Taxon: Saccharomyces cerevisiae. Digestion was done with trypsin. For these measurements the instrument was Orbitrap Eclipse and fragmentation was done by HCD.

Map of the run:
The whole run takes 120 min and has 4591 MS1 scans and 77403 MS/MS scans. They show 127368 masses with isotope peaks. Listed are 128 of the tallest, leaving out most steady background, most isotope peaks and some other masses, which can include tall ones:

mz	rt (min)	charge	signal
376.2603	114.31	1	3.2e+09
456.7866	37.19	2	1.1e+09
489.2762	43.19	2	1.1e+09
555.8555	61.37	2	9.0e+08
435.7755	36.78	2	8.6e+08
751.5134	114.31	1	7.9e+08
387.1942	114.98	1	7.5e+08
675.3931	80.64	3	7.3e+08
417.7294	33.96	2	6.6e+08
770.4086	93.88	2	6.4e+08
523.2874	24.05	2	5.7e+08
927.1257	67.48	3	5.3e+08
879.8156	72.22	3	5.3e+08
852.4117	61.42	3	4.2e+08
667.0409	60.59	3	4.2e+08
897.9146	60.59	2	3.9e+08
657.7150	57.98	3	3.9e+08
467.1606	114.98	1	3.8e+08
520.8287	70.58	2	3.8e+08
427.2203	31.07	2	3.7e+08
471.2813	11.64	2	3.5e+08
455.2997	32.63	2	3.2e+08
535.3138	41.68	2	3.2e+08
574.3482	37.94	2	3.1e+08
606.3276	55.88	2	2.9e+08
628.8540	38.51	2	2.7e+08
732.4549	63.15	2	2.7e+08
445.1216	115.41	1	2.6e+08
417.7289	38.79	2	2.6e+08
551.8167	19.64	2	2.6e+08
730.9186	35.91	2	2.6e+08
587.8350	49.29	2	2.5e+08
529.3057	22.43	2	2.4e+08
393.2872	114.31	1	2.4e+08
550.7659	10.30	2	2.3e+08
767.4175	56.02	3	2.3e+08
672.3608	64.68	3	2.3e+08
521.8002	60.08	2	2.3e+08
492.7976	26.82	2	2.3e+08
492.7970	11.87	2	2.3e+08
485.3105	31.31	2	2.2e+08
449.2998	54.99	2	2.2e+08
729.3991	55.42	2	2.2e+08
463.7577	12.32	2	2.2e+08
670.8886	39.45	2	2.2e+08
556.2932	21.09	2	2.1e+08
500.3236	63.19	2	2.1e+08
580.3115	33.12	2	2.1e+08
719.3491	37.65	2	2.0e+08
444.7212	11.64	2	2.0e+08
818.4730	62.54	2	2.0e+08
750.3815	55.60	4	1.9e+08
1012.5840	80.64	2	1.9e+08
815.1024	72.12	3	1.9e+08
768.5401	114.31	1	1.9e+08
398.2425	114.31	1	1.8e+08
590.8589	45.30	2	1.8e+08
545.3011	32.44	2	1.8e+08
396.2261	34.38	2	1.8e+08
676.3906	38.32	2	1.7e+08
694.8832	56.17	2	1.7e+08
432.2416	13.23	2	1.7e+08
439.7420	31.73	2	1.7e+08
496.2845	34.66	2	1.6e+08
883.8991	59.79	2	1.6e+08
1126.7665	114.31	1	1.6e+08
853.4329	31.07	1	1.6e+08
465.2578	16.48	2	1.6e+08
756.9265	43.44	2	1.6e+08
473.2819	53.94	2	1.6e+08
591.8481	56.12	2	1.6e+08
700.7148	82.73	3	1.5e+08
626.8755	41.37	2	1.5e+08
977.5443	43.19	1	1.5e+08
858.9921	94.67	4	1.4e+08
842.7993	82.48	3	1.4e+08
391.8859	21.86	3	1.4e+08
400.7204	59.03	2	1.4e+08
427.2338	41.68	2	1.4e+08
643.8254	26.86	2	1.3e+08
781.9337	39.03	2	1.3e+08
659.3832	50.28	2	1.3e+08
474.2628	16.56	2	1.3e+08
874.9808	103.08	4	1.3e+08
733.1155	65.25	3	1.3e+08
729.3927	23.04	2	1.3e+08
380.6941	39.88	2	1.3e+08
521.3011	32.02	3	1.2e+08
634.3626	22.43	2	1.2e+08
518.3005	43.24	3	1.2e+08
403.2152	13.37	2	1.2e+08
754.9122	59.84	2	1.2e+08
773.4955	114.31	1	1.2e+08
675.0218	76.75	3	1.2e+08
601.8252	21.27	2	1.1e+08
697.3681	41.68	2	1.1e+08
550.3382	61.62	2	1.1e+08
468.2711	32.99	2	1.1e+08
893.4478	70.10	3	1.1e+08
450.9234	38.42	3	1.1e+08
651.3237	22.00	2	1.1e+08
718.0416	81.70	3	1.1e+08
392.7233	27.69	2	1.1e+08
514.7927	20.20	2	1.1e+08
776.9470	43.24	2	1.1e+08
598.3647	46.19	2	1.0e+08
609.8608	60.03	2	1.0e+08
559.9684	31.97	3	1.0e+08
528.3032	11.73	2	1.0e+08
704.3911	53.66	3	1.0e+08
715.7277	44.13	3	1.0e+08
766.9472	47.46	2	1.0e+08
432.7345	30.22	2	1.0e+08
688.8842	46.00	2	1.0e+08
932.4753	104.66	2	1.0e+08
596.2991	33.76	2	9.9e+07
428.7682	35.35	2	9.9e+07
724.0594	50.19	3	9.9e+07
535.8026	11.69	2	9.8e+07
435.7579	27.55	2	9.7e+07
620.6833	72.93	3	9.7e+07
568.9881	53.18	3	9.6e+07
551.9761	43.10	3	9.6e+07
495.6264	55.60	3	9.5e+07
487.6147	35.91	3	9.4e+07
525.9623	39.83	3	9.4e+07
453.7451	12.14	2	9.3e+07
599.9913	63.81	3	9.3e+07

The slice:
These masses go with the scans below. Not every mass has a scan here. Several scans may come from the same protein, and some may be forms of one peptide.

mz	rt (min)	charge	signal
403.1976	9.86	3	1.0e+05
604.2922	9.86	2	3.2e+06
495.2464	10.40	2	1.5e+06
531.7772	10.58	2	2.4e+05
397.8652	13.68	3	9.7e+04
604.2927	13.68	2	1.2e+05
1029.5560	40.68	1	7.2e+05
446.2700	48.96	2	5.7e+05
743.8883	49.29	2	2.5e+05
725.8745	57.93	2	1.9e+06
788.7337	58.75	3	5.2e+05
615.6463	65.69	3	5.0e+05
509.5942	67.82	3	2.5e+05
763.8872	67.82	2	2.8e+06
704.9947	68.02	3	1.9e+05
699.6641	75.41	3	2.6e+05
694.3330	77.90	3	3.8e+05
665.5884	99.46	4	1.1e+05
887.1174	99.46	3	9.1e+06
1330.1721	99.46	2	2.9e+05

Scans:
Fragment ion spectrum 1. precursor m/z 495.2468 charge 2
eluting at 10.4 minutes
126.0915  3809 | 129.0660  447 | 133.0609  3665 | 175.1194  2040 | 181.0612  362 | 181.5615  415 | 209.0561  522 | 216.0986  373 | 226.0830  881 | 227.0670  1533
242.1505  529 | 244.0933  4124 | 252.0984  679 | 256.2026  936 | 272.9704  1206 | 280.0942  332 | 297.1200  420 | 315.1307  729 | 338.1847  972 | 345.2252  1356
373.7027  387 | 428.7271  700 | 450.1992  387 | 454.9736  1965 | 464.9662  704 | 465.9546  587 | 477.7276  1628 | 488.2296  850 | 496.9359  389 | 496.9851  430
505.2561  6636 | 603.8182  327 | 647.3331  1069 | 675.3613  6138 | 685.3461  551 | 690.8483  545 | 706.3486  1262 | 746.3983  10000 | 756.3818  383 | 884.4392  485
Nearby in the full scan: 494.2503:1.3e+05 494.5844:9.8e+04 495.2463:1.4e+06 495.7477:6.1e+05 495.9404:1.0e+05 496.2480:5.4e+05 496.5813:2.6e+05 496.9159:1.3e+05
Peptide: DQAK[Acetyl]C[Carbamidomethyl]K[Acetyl]R
Match probability: 90%
Marked peaks:
  746.3983 y5
  505.2561 y3
  675.3613 y4
  244.0933 b2
  126.0915 imm K(ac)-NH3
  175.1194 y1
  227.0670 b2-NH3
  345.2252 y2
  338.1847 y4++
  226.0830 b2-H2O
  488.2296 y3-NH3
  315.1307 b3
  242.1505 int(AK[Acetyl])
  297.1200 b3-H2O
  373.7027 y5++
  216.0986 a2

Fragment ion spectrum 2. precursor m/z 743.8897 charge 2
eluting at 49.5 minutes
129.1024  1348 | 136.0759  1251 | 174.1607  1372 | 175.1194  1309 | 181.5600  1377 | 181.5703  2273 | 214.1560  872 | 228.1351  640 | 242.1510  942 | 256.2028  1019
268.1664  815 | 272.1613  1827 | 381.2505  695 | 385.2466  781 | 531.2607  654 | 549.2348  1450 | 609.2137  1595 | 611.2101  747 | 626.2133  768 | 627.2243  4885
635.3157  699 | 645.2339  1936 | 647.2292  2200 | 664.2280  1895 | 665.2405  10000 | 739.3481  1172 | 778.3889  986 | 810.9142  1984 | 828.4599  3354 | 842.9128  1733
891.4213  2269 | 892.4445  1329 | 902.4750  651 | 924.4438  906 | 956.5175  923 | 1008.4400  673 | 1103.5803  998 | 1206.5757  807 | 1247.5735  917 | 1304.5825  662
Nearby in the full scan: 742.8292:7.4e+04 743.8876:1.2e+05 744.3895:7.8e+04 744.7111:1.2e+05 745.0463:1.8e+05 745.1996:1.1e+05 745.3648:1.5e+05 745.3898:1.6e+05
Peptide: PASQFQPLAGDISR
Match probability: 80%
Marked peaks:
  828.4599 y8
  175.1194 y1
  739.3481 b7-NH3
  1103.5803 y10
  956.5175 y9
  531.2607 b5
  228.1351 a3

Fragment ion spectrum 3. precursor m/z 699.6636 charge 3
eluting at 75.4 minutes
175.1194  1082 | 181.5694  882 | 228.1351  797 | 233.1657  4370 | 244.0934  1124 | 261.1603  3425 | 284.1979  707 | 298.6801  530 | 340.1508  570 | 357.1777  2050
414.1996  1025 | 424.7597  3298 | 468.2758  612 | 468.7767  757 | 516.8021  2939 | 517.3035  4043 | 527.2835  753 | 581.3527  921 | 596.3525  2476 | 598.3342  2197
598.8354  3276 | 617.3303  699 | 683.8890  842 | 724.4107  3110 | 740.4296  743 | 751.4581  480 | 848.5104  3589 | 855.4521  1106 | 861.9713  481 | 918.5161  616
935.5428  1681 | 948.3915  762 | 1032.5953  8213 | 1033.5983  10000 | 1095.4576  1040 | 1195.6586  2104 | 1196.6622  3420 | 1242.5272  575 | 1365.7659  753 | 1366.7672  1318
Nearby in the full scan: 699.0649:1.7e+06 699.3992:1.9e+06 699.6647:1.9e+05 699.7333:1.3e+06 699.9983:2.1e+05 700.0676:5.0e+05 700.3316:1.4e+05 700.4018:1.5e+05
Peptide: M[Oxidation]TGNHLYDFFMGAPLNPR
Match probability: 90%
Marked peaks:
  724.4107 y7
  596.3525 y5
  855.4521 y8
  175.1194 y1
  1095.4576 b9
  948.3915 b8
  1242.5272 b10
  298.6801 y5++

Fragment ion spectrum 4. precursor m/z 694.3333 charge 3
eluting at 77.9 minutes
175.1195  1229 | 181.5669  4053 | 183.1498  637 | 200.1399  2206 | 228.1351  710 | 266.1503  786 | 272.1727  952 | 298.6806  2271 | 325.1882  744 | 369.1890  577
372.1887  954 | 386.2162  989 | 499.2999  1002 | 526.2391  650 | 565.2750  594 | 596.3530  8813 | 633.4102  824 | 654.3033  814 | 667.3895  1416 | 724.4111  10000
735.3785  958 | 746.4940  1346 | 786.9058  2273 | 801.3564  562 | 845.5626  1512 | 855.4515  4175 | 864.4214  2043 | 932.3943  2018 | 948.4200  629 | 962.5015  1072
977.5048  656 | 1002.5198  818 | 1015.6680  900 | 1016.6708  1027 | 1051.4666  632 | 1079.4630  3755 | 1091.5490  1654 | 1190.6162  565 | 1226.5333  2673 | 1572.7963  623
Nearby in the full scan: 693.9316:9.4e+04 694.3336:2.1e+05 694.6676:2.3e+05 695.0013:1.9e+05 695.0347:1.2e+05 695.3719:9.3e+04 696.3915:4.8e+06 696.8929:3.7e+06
Against scan 3, this peptide measures about 15.99 Da lighter. Recurring here: that scan's y1, y5, y5++, y7 and y8. Shifted by that mass: that scan's b8 to 932.3943, b9 to 1079.4630, b10 to 1226.5333.
Peptide: MTGNHLYDFFMGAPLNPR
Match probability: 99%
Marked peaks:
  724.4111 y7
  596.3530 y5
  855.4515 y8
  1079.4630 b9
  1226.5333 b10
  298.6806 y5++
  200.1399 int(LN-CO)
  932.3943 b8
  667.3895 y6
  175.1195 y1
  499.2999 y4
  386.2162 y3
  272.1727 y2
  1002.5198 y9
  654.3033 b6
  325.1882 int(PLN)
  228.1351 int(LN)
  1051.4666 a9
  369.1890 y3-NH3

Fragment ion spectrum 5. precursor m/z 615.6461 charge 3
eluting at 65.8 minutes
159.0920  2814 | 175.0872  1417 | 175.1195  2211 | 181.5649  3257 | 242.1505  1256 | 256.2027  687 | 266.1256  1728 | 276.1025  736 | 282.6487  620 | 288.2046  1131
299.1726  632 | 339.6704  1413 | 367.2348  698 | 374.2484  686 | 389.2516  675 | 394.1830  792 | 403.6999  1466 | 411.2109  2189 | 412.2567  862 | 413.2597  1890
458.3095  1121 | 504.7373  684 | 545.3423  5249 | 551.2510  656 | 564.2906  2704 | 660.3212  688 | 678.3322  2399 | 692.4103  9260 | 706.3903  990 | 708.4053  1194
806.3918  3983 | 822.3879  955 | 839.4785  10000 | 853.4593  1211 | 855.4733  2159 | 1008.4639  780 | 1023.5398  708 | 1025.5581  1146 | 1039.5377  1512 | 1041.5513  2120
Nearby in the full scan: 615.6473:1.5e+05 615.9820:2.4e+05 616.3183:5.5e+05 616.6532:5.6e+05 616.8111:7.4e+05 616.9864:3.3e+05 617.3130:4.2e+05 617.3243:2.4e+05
Peptide: not identified

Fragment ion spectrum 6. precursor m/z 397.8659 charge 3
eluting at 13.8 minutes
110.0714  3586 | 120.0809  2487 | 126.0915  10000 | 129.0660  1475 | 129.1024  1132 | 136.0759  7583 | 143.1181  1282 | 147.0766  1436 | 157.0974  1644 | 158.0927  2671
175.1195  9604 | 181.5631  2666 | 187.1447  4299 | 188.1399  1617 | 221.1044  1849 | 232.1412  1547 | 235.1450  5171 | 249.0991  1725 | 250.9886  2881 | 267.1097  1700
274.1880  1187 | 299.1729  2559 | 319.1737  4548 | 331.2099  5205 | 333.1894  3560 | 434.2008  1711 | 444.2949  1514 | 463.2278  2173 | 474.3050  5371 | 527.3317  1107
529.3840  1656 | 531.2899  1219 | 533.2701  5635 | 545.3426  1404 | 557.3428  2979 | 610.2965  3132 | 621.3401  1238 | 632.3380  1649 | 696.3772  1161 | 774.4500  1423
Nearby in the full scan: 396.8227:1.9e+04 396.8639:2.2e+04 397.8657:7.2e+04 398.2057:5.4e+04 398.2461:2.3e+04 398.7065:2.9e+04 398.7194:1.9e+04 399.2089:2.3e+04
Peptide: K[Acetyl]QMSGDK[Acetyl]TGR
Match probability: 35%
Marked peaks:
  126.0915 imm K(ac)-NH3
  175.1195 y1
  333.1894 y3
  158.0927 y1-NH3
  299.1729 b2
  232.1412 y2
  143.1181 a1

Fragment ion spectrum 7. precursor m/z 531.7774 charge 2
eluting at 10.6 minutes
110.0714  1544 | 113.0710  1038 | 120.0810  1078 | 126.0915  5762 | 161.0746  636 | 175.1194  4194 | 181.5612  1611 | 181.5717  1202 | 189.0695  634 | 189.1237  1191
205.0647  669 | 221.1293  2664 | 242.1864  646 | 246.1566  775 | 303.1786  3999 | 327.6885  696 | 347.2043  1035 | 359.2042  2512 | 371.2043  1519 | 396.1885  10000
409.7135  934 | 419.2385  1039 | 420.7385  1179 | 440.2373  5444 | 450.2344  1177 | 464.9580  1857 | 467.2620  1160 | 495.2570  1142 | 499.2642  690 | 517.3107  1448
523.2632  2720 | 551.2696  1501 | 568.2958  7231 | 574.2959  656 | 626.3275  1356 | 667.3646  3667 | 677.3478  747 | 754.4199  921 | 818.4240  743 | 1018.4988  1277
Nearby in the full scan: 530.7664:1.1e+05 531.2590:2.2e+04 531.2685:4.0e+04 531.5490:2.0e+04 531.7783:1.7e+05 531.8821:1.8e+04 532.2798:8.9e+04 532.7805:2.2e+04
Peptide: [Gln->pyro-Glu]-QNK[Acetyl]VQHQR
Match probability: 99%
Marked peaks:
  396.1885 b3
  568.2958 y4
  126.0915 imm K(ac)-NH3
  440.2373 y3
  175.1194 y1
  303.1786 y2
  667.3646 y5
  523.2632 precursor-NH3++
  110.0714 imm H
  551.2696 y4-NH3
  467.2620 a4
  495.2570 b4
  419.2385 y6++

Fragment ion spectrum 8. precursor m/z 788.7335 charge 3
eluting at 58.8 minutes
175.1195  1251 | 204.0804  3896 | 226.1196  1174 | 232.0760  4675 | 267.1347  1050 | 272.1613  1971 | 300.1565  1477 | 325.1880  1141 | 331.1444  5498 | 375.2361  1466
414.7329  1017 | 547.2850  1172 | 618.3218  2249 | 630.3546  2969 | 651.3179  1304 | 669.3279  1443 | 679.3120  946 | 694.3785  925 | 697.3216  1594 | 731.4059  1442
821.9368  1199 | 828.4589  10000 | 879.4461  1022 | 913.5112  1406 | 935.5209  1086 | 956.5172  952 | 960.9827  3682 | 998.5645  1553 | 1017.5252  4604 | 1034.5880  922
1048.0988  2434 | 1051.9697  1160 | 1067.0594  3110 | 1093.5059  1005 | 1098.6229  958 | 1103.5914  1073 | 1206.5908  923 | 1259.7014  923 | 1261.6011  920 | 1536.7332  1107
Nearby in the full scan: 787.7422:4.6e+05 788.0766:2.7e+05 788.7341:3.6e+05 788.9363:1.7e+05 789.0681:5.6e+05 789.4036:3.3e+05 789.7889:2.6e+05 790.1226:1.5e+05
Peptide: C[Carbamidomethyl]AVLYDRPASQFQPLAGDISR
Match probability: 99%
Marked peaks:
  828.4589 y8
  331.1444 b3
  232.0760 b2
  1017.5252 y18++
  204.0804 a2
  960.9827 y17++
  1067.0594 y19++
  618.3218 y6
  375.2361 y3
  731.4059 y7
  175.1195 y1
  821.9368 y15++
  226.1196 int(QP)
  547.2850 y5
  1536.7332 b13
  1103.5914 y10
  879.4461 y16++
  414.7329 y8++
  956.5172 y9
  1261.6011 b11

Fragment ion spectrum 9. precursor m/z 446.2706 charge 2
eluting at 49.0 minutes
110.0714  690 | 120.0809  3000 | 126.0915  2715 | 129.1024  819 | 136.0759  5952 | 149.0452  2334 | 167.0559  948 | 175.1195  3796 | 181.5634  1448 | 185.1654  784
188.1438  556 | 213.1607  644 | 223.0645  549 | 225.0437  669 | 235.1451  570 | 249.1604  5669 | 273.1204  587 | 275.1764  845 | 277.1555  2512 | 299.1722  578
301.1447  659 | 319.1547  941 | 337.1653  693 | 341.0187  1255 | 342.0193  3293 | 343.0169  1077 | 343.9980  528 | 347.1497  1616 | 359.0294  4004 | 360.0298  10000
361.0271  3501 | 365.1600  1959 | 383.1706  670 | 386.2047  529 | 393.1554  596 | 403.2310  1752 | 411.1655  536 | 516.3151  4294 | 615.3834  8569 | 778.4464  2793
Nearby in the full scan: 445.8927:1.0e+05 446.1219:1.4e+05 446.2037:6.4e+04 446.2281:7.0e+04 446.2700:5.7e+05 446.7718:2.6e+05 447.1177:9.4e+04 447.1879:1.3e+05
Peptide: LYVIIDR
Match probability: 99%
Marked peaks:
  615.3834 y5
  136.0759 imm Y
  249.1604 a2
  516.3151 y4
  175.1195 y1
  778.4464 y6
  277.1555 b2
  403.2310 y3
  185.1654 int(VI-CO)
  213.1607 int(VI)
  273.1204 y2-NH3
  386.2047 y3-NH3

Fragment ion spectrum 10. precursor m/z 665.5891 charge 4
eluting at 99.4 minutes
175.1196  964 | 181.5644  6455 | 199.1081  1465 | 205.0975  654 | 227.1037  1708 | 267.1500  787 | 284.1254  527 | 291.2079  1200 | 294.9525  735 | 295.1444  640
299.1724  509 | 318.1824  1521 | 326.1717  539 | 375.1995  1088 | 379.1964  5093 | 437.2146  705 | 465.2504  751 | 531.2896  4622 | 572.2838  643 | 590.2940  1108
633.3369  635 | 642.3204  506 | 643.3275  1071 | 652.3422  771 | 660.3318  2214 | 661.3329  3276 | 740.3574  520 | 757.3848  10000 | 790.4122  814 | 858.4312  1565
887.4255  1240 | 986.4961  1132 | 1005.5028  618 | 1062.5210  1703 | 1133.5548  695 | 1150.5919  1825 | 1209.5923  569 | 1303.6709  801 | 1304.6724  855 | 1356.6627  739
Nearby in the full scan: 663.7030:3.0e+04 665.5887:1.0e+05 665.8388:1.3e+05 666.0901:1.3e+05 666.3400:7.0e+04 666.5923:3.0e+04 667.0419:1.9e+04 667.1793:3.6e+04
Peptide: FGASGK[Acetyl]APEVFK[Acetyl]FFGFTPEGVAER
Match probability: 60%
Marked peaks:
  757.3848 y7
  379.1964 y7++
  531.2896 y5
  661.3329 b7
  660.3318 y6
  227.1037 int(PE)
  1062.5210 y10
  858.4312 y8
  318.1824 int(FK[Acetyl])
  199.1081 int(TP)
  887.4255 b9
  986.4961 b10
  590.2940 b6
  375.1995 y3
  643.3275 b7-H2O
  175.1196 y1
  1304.6724 b12 M+1
  790.4122 int(PEVFK[Acetyl]F)
  1303.6709 b12
  267.1500 int(FF-CO)
  652.3422 b12++
  465.2504 int(FK[Acetyl]F)
  1356.6627 y12
  1133.5548 b11
  205.0975 b2
  572.2838 b6-H2O
  295.1444 int(FF)
  633.3369 a7
  1005.5028 y9
  1209.5923 y11
  326.1717 int(PEV)
  284.1254 int(PEG)
  740.3574 y7-NH3
  299.1724 int(GK[Acetyl]A)
  642.3204 y6-H2O

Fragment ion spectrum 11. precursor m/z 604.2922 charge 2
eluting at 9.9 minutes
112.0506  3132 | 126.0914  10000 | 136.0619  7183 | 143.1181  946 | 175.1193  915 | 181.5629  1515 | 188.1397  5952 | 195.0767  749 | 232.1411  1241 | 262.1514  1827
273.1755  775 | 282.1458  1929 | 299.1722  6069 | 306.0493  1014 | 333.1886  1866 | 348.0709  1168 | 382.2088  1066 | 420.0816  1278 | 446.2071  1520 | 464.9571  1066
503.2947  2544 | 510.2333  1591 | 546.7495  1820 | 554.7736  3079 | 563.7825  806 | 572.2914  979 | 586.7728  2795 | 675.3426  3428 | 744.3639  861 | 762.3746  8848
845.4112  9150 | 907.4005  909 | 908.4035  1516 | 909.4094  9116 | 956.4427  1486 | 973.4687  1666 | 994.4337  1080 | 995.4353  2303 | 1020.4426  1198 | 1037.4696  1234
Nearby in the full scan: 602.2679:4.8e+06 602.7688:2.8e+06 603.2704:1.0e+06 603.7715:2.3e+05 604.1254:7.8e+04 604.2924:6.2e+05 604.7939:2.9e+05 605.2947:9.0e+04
Peptide: K[Acetyl]QM[Oxidation]SGDK[Acetyl]TGR
Match probability: 90%
Marked peaks:
  126.0914 imm K(ac)-NH3
  845.4112 y8-CH4SO
  909.4094 y8
  762.3746 y7
  299.1722 b2
  675.3426 y6
  503.2947 y4
  282.1458 b2-NH3
  333.1886 y3
  973.4687 y9-CH4SO
  510.2333 y9-H2O++
  446.2071 b3
  232.1411 y2
  1037.4696 y9
  1020.4426 y9-NH3
  382.2088 b3-CH4SO
  572.2914 precursor-CH4SO++
  143.1181 a1
  175.1193 y1
  744.3639 y7-H2O

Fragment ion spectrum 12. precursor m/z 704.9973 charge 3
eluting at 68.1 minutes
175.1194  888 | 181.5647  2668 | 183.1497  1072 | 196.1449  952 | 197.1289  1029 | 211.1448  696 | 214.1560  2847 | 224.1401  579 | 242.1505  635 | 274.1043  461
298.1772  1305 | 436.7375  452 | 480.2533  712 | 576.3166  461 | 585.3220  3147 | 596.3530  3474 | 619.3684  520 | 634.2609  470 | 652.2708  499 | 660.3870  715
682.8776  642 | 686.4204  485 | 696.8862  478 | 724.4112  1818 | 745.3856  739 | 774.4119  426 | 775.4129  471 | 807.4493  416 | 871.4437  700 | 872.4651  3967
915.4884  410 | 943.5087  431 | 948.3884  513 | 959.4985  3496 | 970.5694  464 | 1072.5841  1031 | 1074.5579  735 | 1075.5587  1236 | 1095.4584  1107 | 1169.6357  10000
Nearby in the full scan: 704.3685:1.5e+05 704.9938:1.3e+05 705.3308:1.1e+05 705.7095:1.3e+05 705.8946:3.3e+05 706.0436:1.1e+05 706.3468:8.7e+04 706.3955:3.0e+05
Relative to scan 3, this peptide measures about 16.00 Da heavier. Recurring here: that scan's b8, b9, y1, y5 and y7. Moved by the same mass: scan 3's y8 to 871.4437.
Peptide: M[Oxidation]TGNHLYDFFM[Oxidation]GAPLNPR
Match probability: 90%
Marked peaks:
  596.3530 y5
  724.4112 y7
  1095.4584 b9
  175.1194 y1
  871.4437 y8
  948.3884 b8
  807.4493 y8-CH4SO
Probably mixed in: QIPLSPDQMILR (2+), giving b2 242.1505, y5 660.3870, y6 775.4129, y7 872.4651, y8 959.4985, y9 1072.5841, y10 1169.6357

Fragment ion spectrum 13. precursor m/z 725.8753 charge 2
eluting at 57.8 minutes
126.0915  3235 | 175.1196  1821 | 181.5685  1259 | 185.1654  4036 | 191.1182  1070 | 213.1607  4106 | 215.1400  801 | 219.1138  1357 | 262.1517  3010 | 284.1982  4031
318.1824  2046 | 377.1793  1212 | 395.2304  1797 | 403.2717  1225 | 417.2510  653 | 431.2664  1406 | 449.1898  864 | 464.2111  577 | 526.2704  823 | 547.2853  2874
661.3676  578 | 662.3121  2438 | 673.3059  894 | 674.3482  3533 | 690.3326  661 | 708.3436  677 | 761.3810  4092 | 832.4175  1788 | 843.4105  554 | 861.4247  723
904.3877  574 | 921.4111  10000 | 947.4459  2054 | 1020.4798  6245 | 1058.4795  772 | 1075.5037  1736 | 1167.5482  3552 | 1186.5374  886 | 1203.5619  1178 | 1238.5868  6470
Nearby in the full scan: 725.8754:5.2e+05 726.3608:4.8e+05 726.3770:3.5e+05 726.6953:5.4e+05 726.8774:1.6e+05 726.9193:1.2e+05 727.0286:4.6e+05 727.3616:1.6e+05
Peptide: IVAFVC[Carbamidomethyl]SPISDSR
Match probability: 99%
Marked peaks:
  921.4111 y8
  1238.5868 y11
  1020.4798 y9
  213.1607 b2
  761.3810 y7
  185.1654 a2
  284.1982 b3
  1167.5482 y10
  674.3482 y6
  262.1517 y2
  318.1824 int(VAF)
  175.1196 y1
  431.2664 b4
  219.1138 int(AF)
  403.2717 a4
  377.1793 y3
  191.1182 int(AF-CO)
  417.2510 int(VAFV)
  464.2111 y4
  904.3877 y8-NH3

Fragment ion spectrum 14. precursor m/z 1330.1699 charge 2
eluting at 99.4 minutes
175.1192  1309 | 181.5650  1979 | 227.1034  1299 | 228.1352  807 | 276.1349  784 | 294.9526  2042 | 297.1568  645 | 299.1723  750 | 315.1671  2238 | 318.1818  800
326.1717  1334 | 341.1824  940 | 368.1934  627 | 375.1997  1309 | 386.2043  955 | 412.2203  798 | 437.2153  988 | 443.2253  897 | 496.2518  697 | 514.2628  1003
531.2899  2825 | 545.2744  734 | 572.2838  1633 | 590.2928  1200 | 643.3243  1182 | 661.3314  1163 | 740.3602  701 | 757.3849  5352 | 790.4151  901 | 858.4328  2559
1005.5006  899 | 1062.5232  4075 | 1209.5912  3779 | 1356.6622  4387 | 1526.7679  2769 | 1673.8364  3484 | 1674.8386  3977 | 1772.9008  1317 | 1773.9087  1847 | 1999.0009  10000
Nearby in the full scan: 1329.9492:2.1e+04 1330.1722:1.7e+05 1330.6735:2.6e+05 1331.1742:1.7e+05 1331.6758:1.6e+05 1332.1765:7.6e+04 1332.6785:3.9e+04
Peptide: FGASGK[Acetyl]APEVFK[Acetyl]FFGFTPEGVAER
Match probability: 90%
Marked peaks:
  1999.0009 y17
  757.3849 y7
  1356.6622 y12
  1062.5232 y10
  1674.8386 y14 M+1
  1209.5912 y11
  1673.8364 y14
  531.2899 y5
  1526.7679 y13
  858.4328 y8
  315.1671 int(SGK[Acetyl])
  1773.9087 y15 M+1
  572.2838 b6-H2O
  326.1717 int(PEV)
  1772.9008 y15
  175.1192 y1
  375.1997 y3
  227.1034 int(PE)
  590.2928 b6
  643.3243 b7-H2O
  661.3314 b7
  514.2628 y5-NH3
  386.2043 int(ASGK[Acetyl])
  790.4151 int(PEVFK[Acetyl]F)
  1005.5006 y9
  228.1352 int(GK[Acetyl])
  318.1818 int(FK[Acetyl])
  276.1349 b3
  299.1723 int(GK[Acetyl]A)
  297.1568 int(SGK[Acetyl]-H2O)

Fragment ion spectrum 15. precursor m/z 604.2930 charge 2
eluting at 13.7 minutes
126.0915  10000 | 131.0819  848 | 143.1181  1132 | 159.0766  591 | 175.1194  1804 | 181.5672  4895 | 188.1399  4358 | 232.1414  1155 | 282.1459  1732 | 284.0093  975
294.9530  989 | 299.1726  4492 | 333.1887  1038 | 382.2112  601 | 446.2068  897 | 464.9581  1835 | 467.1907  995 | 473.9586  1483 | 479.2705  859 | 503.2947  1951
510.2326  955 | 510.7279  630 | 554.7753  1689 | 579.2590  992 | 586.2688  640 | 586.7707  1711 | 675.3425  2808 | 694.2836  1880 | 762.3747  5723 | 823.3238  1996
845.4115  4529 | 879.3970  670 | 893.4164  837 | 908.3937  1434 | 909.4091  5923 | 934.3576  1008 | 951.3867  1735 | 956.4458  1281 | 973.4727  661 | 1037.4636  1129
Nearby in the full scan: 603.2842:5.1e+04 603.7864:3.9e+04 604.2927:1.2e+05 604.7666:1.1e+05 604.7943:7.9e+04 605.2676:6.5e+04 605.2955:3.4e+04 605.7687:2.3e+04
The same precursor as scan 11, but 4 min later. Recurring here: scan 11's y1, y2, y3, y4, y6, y7, y8 and y9.
Peptide: K[Acetyl]QM[Oxidation]SGDK[Acetyl]TGR
Match probability: 90%
Marked peaks:
  126.0915 imm K(ac)-NH3
  909.4091 y8
  762.3747 y7
  845.4115 y8-CH4SO
  299.1726 b2
  675.3425 y6
  503.2947 y4
  175.1194 y1
  282.1459 b2-NH3
  232.1414 y2
  143.1181 a1
  1037.4636 y9
  333.1887 y3
  510.2326 y9-H2O++
  446.2068 b3
  973.4727 y9-CH4SO
  510.7279 y9-NH3++
  382.2112 b3-CH4SO

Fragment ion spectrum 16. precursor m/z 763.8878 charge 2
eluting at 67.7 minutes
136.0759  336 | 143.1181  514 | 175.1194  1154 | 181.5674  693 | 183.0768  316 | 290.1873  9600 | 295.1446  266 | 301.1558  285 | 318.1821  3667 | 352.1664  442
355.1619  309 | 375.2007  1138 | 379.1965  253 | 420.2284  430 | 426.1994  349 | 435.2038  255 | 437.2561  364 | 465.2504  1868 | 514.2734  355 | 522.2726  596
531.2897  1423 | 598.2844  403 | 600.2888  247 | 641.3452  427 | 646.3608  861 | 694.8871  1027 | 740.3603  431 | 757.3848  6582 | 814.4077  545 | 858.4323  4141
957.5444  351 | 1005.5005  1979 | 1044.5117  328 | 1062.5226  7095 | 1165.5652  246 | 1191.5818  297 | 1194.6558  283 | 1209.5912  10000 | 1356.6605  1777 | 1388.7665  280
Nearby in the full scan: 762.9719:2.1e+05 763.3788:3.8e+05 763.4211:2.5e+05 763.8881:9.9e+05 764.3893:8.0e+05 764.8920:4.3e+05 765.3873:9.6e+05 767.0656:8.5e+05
Relative to scan 14, the neutral mass is about 1132.56 Da lighter. The peaks in common include that scan's y3, y5, y7, y8, y9, y10, y11 and y12.
Peptide: K[Acetyl]FFGFTPEGVAER
Match probability: 99%
Marked peaks:
  1209.5912 y11
  290.1873 a2
  1062.5226 y10
  757.3848 y7
  858.4323 y8
  318.1821 b2
  1005.5005 y9
  465.2504 b3
  1356.6605 y12
  531.2897 y5
  175.1194 y1
  375.2007 y3
  522.2726 b4
  143.1181 a1
  352.1664 int(FFG)
  740.3603 y7-NH3
  437.2561 a3
  1044.5117 y10-H2O
  1191.5818 y11-H2O
  301.1558 b2-NH3
  295.1446 int(FF)
  379.1965 y7++

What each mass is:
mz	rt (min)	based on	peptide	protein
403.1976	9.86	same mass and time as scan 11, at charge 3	K[Acetyl]QM[Oxidation]SGDK[Acetyl]TGR	ERG4
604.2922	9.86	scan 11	K[Acetyl]QM[Oxidation]SGDK[Acetyl]TGR	ERG4
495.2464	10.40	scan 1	DQAK[Acetyl]C[Carbamidomethyl]K[Acetyl]R	ERG4
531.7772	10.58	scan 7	[Gln->pyro-Glu]-QNK[Acetyl]VQHQR	RPN10
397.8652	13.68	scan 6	K[Acetyl]QMSGDK[Acetyl]TGR (only a guess)	ERG4, if the peptide is right
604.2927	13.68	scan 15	K[Acetyl]QM[Oxidation]SGDK[Acetyl]TGR	ERG4
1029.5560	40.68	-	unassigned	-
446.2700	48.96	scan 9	LYVIIDR	ERG4
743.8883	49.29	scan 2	PASQFQPLAGDISR (uncertain)	ALG1, if the peptide is right
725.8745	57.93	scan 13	IVAFVC[Carbamidomethyl]SPISDSR	RPN10
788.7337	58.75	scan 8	C[Carbamidomethyl]AVLYDRPASQFQPLAGDISR	ALG1
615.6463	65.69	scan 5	unassigned	-
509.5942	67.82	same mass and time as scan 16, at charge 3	K[Acetyl]FFGFTPEGVAER	TKL1
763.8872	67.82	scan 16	K[Acetyl]FFGFTPEGVAER	TKL1
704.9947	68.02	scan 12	M[Oxidation]TGNHLYDFFM[Oxidation]GAPLNPR	ERG4
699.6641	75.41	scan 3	M[Oxidation]TGNHLYDFFMGAPLNPR	ERG4
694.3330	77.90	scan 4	MTGNHLYDFFMGAPLNPR	ERG4
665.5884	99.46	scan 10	FGASGK[Acetyl]APEVFK[Acetyl]FFGFTPEGVAER (uncertain)	TKL1, if the peptide is right
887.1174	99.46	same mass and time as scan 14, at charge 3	FGASGK[Acetyl]APEVFK[Acetyl]FFGFTPEGVAER	TKL1
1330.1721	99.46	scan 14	FGASGK[Acetyl]APEVFK[Acetyl]FFGFTPEGVAER	TKL1

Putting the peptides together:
- Scans 1, 3, 4, 9, 11, 12 and 15: 4 peptides of Delta(24(24(1)))-sterol reductase ERG4 (ERG4, P25340). These scans cover residues 165-171, 204-221, 358-367 and 445-451 of its 473 residues. Scan 6 may belong here too.
- Scans 7 and 13: 2 peptides of 26S proteasome regulatory subunit RPN10 (RPN10, P38886). These scans cover residues 102-122 of its 268 residues.
- Scans 14 and 16: 2 peptides of Transketolase 1 (TKL1, P23254). These scans cover residues 636-659 of its 680 residues. Scan 10 may belong here too.